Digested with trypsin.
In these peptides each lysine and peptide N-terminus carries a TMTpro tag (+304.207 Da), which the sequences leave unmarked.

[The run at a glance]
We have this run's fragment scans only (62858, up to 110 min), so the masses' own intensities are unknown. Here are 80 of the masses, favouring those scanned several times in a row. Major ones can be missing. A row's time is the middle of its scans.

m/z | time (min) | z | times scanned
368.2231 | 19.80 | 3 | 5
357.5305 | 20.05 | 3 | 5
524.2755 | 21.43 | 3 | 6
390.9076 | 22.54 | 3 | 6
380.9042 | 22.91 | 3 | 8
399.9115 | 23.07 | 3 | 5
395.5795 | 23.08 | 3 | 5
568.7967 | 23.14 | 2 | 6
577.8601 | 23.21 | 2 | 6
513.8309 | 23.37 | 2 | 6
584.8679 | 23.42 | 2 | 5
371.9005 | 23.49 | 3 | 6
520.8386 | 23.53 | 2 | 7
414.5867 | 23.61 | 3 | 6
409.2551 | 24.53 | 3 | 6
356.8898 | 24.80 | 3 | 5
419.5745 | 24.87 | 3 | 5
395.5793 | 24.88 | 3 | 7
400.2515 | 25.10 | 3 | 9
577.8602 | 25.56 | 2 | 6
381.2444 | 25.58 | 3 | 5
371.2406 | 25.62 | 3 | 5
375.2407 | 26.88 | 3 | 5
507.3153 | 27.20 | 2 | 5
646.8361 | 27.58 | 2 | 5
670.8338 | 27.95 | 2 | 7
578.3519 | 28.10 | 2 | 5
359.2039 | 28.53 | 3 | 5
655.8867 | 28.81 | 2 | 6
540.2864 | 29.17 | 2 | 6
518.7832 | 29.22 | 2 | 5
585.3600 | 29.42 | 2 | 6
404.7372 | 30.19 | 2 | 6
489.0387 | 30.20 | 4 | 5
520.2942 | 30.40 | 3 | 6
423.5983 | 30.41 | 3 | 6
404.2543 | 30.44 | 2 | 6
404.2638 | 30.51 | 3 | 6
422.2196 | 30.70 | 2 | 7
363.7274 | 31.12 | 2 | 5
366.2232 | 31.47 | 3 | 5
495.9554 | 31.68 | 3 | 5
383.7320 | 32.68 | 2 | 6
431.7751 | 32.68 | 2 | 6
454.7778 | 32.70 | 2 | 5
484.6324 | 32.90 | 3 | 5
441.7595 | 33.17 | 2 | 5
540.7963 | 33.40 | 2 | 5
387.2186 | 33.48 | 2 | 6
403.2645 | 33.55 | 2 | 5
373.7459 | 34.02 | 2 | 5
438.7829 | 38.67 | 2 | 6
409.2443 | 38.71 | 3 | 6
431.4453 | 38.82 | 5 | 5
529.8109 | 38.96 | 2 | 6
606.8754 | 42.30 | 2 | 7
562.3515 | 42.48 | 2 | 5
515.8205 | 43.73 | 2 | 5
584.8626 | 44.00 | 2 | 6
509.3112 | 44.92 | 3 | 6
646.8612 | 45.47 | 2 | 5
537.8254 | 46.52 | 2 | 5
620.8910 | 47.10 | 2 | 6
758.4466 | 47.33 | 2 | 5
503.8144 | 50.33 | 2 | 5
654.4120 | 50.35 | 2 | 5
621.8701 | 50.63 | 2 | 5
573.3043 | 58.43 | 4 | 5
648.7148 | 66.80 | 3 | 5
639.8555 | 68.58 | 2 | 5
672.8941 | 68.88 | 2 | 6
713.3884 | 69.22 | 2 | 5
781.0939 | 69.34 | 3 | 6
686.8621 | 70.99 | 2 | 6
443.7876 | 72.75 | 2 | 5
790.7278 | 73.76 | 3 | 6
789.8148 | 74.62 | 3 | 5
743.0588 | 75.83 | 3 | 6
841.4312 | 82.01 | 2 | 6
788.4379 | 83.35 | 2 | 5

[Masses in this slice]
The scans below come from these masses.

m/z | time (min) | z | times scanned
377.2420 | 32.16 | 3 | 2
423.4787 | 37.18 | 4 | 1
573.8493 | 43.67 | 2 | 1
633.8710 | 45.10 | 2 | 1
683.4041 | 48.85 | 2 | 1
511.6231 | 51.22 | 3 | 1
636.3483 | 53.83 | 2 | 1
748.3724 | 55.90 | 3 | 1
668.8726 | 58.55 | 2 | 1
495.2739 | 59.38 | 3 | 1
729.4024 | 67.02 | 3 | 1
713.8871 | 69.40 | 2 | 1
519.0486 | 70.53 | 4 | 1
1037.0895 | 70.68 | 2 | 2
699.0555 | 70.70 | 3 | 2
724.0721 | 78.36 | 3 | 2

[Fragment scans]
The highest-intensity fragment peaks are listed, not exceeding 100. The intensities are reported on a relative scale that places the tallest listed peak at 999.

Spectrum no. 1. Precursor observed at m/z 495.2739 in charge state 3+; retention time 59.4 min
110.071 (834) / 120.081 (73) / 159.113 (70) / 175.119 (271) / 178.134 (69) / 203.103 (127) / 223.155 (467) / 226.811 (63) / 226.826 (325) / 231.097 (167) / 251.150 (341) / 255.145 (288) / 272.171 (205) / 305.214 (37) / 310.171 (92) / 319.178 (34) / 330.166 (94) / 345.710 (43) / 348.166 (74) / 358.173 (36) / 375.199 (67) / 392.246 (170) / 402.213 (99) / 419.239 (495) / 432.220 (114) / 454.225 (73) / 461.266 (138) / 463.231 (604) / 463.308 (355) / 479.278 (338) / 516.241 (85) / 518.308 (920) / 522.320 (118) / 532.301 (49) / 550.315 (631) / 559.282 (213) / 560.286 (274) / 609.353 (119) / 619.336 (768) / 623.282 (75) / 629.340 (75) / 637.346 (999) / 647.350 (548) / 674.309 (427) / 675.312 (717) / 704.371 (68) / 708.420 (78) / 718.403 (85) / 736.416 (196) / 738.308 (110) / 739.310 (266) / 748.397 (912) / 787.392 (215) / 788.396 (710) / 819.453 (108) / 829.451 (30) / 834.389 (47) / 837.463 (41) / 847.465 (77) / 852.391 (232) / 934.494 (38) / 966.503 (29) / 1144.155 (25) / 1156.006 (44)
Ions assigned: 175.12 y1+, 272.17 y2+, 419.24 y3+, 518.31 y4+, 647.35 y5+, 748.40 y6+, 847.47 y7+, 934.49 y8+, 392.25 b1+, 479.28 b2+, 550.32 b3+, 637.35 b4+, 736.42 b5+, 837.46 b6+, 966.50 b7+, 255.15 y2-NH3+, 402.21 y3-NH3+, 629.34 y5-H2O+, 829.45 y7-H2O+, 461.27 b2-H2O+, 532.30 b3-H2O+, 619.34 b4-H2O+, 718.40 b5-H2O+, 819.45 b6-H2O+, 522.32 a3+, 609.35 a4+, 708.42 a5+, 203.10 internal TE-CO, 231.10 internal TE, 330.17 internal VTE, 120.08 imm F, 305.21 intact tag
Top hit: SSASVTEVFPR (confident)

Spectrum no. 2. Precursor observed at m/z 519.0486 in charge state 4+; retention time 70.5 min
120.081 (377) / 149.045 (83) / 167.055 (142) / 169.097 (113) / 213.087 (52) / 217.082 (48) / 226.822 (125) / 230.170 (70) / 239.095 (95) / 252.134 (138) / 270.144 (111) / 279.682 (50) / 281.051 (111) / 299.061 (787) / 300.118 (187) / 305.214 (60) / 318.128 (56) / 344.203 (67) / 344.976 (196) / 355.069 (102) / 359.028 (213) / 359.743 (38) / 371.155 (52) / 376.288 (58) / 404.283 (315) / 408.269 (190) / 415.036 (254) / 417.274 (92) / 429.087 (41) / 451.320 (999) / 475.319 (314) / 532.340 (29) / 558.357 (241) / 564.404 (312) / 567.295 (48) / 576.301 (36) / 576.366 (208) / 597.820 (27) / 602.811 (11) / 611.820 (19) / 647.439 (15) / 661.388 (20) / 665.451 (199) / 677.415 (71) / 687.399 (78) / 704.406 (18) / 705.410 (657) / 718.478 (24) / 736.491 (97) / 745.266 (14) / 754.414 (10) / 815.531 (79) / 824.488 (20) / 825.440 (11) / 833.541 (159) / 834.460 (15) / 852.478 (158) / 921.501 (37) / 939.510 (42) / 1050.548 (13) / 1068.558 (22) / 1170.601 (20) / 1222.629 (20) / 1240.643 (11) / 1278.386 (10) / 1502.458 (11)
Ions assigned: 451.32 y1+, 564.40 y2+, 665.45 y3+, 736.49 y4+, 833.54 y5+, 417.27 y5++, 404.28 b1+, 475.32 b2+, 576.37 b3+, 705.41 b4+, 852.48 b5+, 939.51 b6+, 1068.56 b7+, 1240.64 b9+, 647.44 y3-H2O+, 718.48 y4-H2O+, 359.74 y4-H2O++, 815.53 y5-H2O+, 408.27 y5-H2O++, 558.36 b3-H2O+, 687.40 b4-H2O+, 834.46 b5-H2O+, 921.50 b6-H2O+, 1050.55 b7-H2O+, 1222.63 b9-H2O+, 376.29 a1+, 677.42 a4+, 824.49 a5+, 169.10 internal AP, 217.08 internal SE, 252.13 internal TAP-H2O, 270.14 internal TAP, 300.12 internal SET-H2O, 318.13 internal SET, 120.08 imm F, 305.21 intact tag
Top hit: VATEFSETAPATLK (confident)

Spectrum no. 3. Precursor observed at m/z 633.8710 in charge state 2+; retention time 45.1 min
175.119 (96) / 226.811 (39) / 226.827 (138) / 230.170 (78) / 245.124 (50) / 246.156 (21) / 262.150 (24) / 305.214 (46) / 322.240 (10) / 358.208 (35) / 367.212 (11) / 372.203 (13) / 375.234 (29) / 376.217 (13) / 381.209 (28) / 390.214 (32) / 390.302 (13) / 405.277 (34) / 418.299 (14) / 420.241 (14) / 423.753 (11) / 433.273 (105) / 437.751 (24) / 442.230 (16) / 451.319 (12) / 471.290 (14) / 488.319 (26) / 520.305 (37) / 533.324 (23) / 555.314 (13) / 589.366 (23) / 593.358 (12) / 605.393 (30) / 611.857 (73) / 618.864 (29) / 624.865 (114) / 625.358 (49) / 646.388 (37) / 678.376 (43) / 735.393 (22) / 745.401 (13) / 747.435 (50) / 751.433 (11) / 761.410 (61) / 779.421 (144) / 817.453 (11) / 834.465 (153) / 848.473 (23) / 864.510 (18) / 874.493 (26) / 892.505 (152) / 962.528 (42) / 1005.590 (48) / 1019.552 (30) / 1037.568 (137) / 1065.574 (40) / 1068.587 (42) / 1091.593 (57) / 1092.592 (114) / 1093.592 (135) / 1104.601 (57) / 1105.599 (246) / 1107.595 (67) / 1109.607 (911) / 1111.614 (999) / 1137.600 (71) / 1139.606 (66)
Ions assigned: 175.12 y1+, 262.15 y2+, 375.23 y3+, 488.32 y4+, 589.37 y5+, 646.39 y6+, 747.44 y7+, 834.47 y8+, 433.27 b1+, 520.31 b2+, 678.38 b4+, 779.42 b5+, 892.51 b6+, 1005.59 b7+, 245.12 y2-NH3+, 358.21 y3-NH3+, 471.29 y4-NH3+, 761.41 b5-H2O+, 874.49 b6-H2O+, 405.28 a1+, 593.36 a3+, 864.51 a6+, 624.87 p-H2O++, 625.36 p-NH3++, 305.21 intact tag
Top hit: QSTGTLLSR (confident)

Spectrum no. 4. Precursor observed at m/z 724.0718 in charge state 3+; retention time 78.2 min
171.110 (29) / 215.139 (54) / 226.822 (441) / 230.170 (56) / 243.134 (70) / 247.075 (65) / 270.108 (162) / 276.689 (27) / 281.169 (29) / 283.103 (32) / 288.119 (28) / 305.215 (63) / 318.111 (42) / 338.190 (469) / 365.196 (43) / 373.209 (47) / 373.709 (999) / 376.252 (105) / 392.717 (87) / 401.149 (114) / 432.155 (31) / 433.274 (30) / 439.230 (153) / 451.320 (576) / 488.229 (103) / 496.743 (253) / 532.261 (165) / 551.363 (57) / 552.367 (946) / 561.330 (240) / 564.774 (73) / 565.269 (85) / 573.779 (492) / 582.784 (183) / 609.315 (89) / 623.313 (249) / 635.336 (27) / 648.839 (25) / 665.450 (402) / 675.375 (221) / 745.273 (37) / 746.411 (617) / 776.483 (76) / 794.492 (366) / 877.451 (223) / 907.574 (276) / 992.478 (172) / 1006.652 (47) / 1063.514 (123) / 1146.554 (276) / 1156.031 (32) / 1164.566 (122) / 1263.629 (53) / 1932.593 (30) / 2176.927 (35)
Ions assigned: 451.32 y1+, 552.37 y2+, 276.69 y2++, 665.45 y3+, 794.49 y4+, 907.57 y5+, 1006.65 y6+, 376.25 b1+, 433.27 b2+, 561.33 b3+, 675.38 b4+, 746.41 b5+, 877.45 b6+, 992.48 b7+, 1063.51 b8+, 1164.57 b9+, 1263.63 b10+, 776.48 y4-H2O+, 1146.55 b9-H2O+, 215.14 internal IT, 243.13 internal LE, 247.08 internal MD, 270.11 internal DAT-H2O, 288.12 internal DAT, 318.11 internal AMD, 432.16 internal NAMD, 305.22 intact tag
Top hit: AGQNAMDATVLEITK (confident)

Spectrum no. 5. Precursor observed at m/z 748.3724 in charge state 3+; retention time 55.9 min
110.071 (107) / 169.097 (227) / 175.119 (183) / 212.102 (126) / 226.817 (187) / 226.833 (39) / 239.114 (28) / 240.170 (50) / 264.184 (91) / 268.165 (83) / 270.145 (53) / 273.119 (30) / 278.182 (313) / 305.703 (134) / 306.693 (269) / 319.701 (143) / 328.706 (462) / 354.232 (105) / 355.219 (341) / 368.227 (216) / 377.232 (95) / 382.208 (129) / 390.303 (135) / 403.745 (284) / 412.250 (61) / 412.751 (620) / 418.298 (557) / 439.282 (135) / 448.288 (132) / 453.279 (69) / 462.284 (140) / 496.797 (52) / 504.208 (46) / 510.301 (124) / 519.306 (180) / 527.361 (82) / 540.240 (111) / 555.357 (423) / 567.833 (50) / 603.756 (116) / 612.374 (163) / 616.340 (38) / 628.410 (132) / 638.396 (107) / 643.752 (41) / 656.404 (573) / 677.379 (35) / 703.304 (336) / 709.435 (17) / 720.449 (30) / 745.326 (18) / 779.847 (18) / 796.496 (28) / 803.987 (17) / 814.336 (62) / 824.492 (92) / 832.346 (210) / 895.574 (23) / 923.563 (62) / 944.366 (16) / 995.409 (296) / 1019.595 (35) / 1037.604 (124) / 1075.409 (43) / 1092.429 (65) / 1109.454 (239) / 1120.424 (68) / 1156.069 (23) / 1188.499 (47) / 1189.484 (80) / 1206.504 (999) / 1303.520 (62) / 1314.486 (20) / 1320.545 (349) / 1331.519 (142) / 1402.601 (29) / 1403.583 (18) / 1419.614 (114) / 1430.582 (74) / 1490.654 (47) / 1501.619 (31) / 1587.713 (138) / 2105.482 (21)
Ions assigned: 175.12 y1+, 540.24 y4+, 703.30 y5+, 832.35 y6+, 995.41 y7+, 1109.45 y8+, 1206.50 y9+, 603.76 y9++, 1320.55 y10+, 1419.61 y11+, 1490.65 y12+, 1587.71 y13+, 418.30 b1+, 555.36 b2+, 278.18 b2++, 656.40 b3+, 328.71 b3++, 377.23 b4++, 824.49 b5+, 412.75 b5++, 923.56 b6+, 462.28 b6++, 1037.60 b7+, 519.31 b7++, 567.83 b8++, 273.12 y2-NH3+, 814.34 y6-H2O+, 1092.43 y8-NH3+, 1188.50 y9-H2O+, 1189.48 y9-NH3+, 1303.52 y10-NH3+, 1402.60 y11-NH3+, 638.40 b3-H2O+, 319.70 b3-H2O++, 368.23 b4-H2O++, 403.75 b5-H2O++, 453.28 b6-H2O++, 1019.60 b7-H2O+, 510.30 b7-H2O++, 616.34 b9-NH3++, 390.30 a1+, 527.36 a2+, 628.41 a3+, 796.50 a5+, 169.10 internal PA, 212.10 internal NP, 239.11 internal HT, 268.17 internal PAV, 270.15 internal TPA, 382.21 internal PAVN, 504.21 internal PNYE, 110.07 imm H
Top hit: IHTPAVNPNYEYYSDR (confident)

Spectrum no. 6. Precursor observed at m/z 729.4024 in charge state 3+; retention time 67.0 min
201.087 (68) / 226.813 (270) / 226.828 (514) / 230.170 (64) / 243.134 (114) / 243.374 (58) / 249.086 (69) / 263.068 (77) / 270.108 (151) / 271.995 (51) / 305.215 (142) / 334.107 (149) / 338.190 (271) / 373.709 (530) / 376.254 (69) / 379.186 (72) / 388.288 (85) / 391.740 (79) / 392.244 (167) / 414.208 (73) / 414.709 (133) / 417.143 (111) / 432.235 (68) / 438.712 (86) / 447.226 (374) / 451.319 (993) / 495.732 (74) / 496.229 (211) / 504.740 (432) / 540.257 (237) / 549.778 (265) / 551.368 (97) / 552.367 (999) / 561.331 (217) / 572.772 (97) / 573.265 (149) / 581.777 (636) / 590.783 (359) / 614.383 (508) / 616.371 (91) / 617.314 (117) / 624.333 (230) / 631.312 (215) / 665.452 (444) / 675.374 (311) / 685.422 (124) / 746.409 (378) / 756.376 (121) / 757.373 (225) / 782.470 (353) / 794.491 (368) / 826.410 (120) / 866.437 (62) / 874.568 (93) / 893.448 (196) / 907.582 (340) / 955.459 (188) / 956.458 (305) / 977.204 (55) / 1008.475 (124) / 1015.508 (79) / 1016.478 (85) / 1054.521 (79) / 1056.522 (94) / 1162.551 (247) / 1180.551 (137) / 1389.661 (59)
Relative to scan 4, this peptide measures about 15.99 Da heavier. Shared peaks include that scan's b3+, b4+, b5+, y1+, y2+, y3+, y4+ and y5+. Shifted by that mass: that scan's b6+ to 893.45, b7+ to 1008.48, b9+ to 1180.55.
Ions assigned: 451.32 y1+, 552.37 y2+, 665.45 y3+, 794.49 y4+, 907.58 y5+, 376.25 b1+, 561.33 b3+, 675.37 b4+, 746.41 b5+, 893.45 b6+, 1008.48 b7+, 1180.55 b9+, 1015.51 b8-CH4SO+, 1162.55 b9-H2O+, 334.11 internal AM[+15.9949]D, 305.22 intact tag
Top hit: AGQNAM[+15.9949]DATVLEITK (confident)

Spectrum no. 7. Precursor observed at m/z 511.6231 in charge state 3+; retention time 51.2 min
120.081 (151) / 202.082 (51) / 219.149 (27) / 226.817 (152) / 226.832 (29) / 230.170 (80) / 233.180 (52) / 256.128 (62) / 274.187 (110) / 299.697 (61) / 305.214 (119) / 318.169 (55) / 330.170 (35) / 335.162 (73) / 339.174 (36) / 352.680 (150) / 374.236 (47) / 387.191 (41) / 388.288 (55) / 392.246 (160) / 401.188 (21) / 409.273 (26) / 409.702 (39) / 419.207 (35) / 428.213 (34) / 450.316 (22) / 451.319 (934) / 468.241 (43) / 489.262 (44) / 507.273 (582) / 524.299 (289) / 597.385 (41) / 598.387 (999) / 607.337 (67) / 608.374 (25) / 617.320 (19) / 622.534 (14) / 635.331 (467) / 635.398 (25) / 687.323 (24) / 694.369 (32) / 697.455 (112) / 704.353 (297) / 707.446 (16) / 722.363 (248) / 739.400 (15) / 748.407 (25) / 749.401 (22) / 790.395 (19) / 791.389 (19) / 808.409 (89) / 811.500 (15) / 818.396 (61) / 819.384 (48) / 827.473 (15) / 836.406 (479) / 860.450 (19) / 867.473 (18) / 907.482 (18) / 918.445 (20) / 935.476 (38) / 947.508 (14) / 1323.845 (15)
Ions assigned: 451.32 y1+, 598.39 y2+, 299.70 y2++, 697.46 y3+, 811.50 y4+, 392.25 b1+, 507.27 b2+, 635.33 b3+, 722.36 b4+, 836.41 b5+, 935.48 b6+, 489.26 b2-H2O+, 617.32 b3-H2O+, 704.35 b4-H2O+, 818.40 b5-H2O+, 819.38 b5-NH3+, 918.45 b6-NH3+, 607.34 a3+, 694.37 a4+, 808.41 a5+, 907.48 a6+, 202.08 internal SN, 120.08 imm F, 305.21 intact tag
Top hit: SDQSNVFK (confident)

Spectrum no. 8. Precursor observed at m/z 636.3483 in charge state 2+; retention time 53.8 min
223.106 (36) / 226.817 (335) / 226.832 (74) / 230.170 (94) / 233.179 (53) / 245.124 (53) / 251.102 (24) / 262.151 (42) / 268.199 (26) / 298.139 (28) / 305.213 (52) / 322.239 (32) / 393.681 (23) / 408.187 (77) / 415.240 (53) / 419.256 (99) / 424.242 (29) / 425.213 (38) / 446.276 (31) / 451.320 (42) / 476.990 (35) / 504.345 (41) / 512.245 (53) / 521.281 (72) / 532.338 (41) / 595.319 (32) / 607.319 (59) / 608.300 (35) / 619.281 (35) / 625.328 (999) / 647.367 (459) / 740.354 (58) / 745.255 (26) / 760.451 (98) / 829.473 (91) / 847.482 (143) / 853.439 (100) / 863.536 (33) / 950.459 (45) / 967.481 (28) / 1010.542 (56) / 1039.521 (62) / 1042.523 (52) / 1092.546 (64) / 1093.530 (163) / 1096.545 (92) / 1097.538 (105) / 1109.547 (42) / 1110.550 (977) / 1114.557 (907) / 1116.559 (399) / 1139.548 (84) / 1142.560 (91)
Ions assigned: 262.15 y2+, 425.21 y3+, 512.25 y4+, 625.33 y5+, 740.35 y6+, 853.44 y7+, 419.26 b1+, 532.34 b2+, 647.37 b3+, 760.45 b4+, 847.48 b5+, 1010.54 b6+, 245.12 y2-NH3+, 408.19 y3-NH3+, 607.32 y5-H2O+, 608.30 y5-NH3+, 829.47 b5-H2O+, 504.35 a2+, 305.21 intact tag
Top hit: NLDLSYSR (confident)

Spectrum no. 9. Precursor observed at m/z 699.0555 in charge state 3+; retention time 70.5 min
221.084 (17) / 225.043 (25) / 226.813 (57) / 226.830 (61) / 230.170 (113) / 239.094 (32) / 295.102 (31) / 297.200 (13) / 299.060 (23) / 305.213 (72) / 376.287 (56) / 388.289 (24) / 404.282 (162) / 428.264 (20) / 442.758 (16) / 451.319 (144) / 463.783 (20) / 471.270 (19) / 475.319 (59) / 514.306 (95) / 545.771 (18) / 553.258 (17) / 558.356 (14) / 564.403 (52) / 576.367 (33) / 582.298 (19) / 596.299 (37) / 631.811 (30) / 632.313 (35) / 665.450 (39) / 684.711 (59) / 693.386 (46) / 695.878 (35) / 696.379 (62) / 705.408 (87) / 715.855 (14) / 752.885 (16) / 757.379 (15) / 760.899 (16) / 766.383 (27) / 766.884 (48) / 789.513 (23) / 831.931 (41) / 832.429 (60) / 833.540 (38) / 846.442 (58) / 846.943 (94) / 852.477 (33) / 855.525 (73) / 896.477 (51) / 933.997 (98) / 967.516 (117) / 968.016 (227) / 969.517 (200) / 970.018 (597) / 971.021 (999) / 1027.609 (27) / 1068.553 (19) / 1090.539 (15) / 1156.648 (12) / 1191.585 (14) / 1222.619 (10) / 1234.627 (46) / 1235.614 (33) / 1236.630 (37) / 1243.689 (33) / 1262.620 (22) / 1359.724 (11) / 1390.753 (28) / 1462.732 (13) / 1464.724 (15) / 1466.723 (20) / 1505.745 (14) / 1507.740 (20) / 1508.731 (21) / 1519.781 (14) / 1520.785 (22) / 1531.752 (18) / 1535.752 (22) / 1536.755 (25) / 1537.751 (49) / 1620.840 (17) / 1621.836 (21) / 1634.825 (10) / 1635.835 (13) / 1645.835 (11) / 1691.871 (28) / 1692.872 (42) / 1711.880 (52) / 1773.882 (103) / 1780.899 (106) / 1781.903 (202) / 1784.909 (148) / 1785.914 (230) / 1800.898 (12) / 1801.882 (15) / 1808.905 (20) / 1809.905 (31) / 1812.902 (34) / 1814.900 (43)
Ions assigned: -
Top hit: none found

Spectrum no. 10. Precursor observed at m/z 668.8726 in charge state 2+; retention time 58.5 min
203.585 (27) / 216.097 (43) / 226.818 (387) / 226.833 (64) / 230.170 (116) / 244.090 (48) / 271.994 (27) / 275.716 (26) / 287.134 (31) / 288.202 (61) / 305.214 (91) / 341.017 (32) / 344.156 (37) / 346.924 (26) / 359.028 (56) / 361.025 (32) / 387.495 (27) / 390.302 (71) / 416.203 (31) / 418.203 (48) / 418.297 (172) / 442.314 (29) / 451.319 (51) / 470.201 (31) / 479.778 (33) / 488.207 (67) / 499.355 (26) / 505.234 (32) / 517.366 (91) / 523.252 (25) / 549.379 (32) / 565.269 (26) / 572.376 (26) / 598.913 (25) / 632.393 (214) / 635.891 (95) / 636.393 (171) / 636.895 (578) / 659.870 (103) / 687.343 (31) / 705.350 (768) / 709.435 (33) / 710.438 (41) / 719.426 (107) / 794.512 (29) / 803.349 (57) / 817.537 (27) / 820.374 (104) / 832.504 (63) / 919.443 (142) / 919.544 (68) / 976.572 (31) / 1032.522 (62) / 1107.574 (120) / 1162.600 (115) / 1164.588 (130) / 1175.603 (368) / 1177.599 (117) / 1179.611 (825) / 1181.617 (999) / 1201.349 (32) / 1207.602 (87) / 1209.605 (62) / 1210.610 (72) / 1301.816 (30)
Ions assigned: 418.20 y4+, 505.23 y5+, 705.35 y7+, 820.37 y8+, 919.44 y9+, 418.30 b1+, 517.37 b2+, 632.39 b3+, 719.43 b4+, 832.50 b5+, 919.54 b6+, 976.57 b7+, 287.13 y2-NH3+, 344.16 y3-NH3+, 488.21 y5-NH3+, 687.34 y7-H2O+, 803.35 y8-NH3+, 499.36 b2-H2O+, 390.30 a1+, 659.87 p-H2O++, 244.09 internal GGE, 305.21 intact tag
Top hit: LVDSLSGGER (confident)

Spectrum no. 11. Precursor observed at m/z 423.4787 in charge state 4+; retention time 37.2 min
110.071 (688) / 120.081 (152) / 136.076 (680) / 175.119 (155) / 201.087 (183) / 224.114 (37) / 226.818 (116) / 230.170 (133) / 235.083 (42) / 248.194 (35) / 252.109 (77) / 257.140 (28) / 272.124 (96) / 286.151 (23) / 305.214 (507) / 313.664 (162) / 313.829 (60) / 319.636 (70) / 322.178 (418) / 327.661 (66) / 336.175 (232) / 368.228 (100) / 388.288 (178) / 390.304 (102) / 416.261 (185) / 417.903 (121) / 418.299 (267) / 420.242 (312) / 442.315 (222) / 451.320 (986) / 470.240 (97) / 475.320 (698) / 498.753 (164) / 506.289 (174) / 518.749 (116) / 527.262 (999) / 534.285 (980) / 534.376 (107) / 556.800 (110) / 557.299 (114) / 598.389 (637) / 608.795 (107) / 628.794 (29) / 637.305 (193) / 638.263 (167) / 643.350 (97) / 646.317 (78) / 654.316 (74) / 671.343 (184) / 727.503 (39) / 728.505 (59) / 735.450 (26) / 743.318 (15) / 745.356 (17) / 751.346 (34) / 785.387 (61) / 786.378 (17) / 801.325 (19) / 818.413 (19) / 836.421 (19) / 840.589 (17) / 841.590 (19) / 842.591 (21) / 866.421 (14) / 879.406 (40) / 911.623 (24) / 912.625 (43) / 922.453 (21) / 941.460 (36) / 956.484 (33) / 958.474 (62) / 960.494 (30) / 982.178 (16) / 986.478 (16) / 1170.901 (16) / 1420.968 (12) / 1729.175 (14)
Ions assigned: 175.12 y1+, 416.26 y3+, 646.32 y5+, 470.24 y7++, 313.83 y7+++, 498.75 y8++, 527.26 y9++, 608.80 y10++, 637.31 y11++, 418.30 b1+, 475.32 b2+, 286.15 y2-NH3+, 257.14 y4-H2O++, 785.39 y6-NH3+, 922.45 y7-NH3+, 518.75 y9-NH3++, 628.79 y11-NH3++, 390.30 a1+, 252.11 internal GGH, 110.07 imm H, 136.08 imm Y, 305.21 intact tag
Top hit: LGYGGHRDDLQR (confident)

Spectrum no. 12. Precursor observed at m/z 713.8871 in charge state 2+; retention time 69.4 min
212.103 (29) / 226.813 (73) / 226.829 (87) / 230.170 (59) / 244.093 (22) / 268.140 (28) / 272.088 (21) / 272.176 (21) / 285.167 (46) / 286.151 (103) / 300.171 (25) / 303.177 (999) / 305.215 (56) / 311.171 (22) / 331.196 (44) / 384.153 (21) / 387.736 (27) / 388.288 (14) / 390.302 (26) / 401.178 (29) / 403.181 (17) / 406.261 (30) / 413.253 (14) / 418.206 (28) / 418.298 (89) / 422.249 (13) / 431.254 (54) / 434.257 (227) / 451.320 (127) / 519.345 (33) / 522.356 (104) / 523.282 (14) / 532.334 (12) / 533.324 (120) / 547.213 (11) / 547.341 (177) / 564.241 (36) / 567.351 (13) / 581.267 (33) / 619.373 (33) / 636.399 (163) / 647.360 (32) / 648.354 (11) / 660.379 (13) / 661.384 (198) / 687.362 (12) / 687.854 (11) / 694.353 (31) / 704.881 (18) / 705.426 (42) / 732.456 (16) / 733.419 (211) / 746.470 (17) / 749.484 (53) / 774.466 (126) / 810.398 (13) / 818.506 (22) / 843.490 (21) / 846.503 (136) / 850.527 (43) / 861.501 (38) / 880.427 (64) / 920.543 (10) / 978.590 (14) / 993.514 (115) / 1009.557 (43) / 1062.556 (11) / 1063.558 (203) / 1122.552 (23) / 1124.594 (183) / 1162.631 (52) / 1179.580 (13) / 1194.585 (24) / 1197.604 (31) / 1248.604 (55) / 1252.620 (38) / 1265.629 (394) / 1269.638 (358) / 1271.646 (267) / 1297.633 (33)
Ions assigned: 303.18 y2+, 418.21 y3+, 581.27 y4+, 694.35 y5+, 880.43 y6+, 993.51 y7+, 434.26 b1+, 547.34 b2+, 733.42 b3+, 846.50 b4+, 1124.59 b6+, 285.17 y2-H2O+, 286.15 y2-NH3+, 401.18 y3-NH3+, 564.24 y4-NH3+, 406.26 a1+, 519.35 a2+, 705.43 a3+, 818.51 a4+, 704.88 p-H2O++, 244.09 internal DQ, 272.18 internal IW-CO, 300.17 internal IW, 413.25 internal IWI, 305.22 intact tag
Top hit: EIWIYDQR (confident)
Probably mixed in: IDQLSSDVQTLNAK, 3+, precursor 714.07. Ions: 451.32 y1+, 522.36 y2+, 533.32 b2+, 636.40 y3+, 661.38 b3+, 749.48 y4+, 774.47 b4+, 850.53 y5+, 861.50 b5+, 978.59 y6+, 1063.56 b7+, 1162.63 b8+

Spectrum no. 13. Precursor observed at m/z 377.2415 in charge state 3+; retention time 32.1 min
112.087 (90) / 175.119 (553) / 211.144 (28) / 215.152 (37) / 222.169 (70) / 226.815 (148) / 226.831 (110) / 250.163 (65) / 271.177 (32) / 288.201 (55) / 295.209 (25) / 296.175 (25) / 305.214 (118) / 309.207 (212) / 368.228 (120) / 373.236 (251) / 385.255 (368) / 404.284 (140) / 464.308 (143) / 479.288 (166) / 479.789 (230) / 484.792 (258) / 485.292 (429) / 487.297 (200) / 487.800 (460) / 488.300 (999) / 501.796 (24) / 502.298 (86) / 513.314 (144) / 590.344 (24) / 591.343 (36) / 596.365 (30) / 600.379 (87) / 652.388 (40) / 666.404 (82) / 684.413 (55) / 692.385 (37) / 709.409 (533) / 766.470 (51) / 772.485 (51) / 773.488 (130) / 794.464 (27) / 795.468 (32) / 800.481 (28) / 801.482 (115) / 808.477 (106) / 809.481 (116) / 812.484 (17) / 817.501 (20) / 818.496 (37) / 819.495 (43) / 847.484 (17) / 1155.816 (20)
Ions assigned: 175.12 y1+, 288.20 y2+, 385.26 y3+, 513.31 y4+, 404.28 b1+, 309.21 b3++, 373.24 b4++, 271.18 y2-NH3+, 368.23 y3-NH3+, 652.39 y5-NH3+, 709.41 y6-NH3+, 600.38 b3-NH3+, 112.09 imm R-NH3, 305.21 intact tag
Top hit: VGRQPLR (confident)

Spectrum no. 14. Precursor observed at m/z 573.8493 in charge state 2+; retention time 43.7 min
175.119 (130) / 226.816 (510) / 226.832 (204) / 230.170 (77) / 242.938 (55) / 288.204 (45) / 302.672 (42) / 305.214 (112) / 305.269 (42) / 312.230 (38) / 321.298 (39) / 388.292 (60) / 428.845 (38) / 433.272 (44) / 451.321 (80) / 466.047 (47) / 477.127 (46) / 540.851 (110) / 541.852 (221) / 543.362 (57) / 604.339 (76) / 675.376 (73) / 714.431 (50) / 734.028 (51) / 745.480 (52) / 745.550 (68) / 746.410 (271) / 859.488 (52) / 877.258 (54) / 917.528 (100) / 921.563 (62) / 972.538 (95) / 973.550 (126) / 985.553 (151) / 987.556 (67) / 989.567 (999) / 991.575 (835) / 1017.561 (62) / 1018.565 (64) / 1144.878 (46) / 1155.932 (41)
Ions assigned: 175.12 y1+, 288.20 y2+, 543.36 y5+, 714.43 y7+, 433.27 b1+, 604.34 b3+, 675.38 b4+, 746.41 b5+, 859.49 b6+, 305.21 intact tag
Top hit: QGNAALLR (fairly confident)

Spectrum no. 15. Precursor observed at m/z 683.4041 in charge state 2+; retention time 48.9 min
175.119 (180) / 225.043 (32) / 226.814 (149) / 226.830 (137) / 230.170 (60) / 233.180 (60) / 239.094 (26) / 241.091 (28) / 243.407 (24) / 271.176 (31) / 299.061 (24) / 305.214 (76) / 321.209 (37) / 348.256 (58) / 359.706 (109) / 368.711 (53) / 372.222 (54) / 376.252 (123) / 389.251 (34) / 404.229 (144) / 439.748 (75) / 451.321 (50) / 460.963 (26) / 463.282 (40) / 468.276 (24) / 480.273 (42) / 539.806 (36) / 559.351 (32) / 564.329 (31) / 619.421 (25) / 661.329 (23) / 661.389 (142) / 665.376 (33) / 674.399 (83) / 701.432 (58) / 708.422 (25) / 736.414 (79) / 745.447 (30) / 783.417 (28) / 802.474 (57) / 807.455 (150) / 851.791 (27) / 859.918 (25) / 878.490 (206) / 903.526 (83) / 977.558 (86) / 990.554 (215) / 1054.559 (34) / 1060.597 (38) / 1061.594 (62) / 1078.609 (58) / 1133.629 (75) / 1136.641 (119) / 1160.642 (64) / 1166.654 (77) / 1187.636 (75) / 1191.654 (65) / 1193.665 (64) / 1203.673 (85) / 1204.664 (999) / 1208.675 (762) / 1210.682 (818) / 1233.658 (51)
Ions assigned: 175.12 y1+, 389.25 y3+, 559.35 y5+, 701.43 y7+, 802.47 y8+, 903.53 y9+, 990.55 y10+, 376.25 b1+, 463.28 b2+, 564.33 b3+, 665.38 b4+, 736.41 b5+, 807.46 b6+, 878.49 b7+, 977.56 b8+, 1078.61 b9+, 271.18 y2-NH3+, 372.22 y3-NH3+, 1060.60 b9-H2O+, 348.26 a1+, 708.42 a5+, 674.40 p-H2O++, 305.21 intact tag
Top hit: ASTTAAAVTLR (confident)

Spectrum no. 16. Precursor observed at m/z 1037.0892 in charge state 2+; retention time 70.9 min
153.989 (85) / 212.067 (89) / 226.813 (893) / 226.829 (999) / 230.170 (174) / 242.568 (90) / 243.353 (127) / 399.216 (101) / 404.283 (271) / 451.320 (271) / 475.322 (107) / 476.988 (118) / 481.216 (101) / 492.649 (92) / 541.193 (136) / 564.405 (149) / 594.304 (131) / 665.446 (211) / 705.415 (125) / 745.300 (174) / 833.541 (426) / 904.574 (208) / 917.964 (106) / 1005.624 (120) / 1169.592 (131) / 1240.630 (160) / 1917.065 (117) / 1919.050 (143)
The same neutral mass as scan 2, at another charge and at about the same time. Shared peaks include that scan's b1+, b2+, b4+, b9+, y1+, y2+, y3+ and y5+.
Ions assigned: 451.32 y1+, 564.41 y2+, 665.45 y3+, 833.54 y5+, 904.57 y6+, 1005.62 y7+, 404.28 b1+, 475.32 b2+, 705.42 b4+, 1169.59 b8+, 1240.63 b9+
Top hit: VATEFSETAPATLK (confident)

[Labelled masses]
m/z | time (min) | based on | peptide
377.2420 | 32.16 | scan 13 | VGRQPLR
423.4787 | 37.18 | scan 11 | LGYGGHRDDLQR
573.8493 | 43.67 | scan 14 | QGNAALLR
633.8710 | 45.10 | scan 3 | QSTGTLLSR
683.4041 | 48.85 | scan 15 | ASTTAAAVTLR
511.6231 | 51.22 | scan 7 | SDQSNVFK
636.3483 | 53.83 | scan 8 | NLDLSYSR
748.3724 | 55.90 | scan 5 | IHTPAVNPNYEYYSDR
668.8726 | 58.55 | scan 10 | LVDSLSGGER
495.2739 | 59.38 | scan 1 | SSASVTEVFPR
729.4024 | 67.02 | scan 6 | AGQNAM[+15.9949]DATVLEITK
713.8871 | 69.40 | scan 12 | EIWIYDQR
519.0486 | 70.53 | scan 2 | VATEFSETAPATLK
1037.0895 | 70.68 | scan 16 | VATEFSETAPATLK
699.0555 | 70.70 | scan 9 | no label
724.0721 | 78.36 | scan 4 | AGQNAMDATVLEITK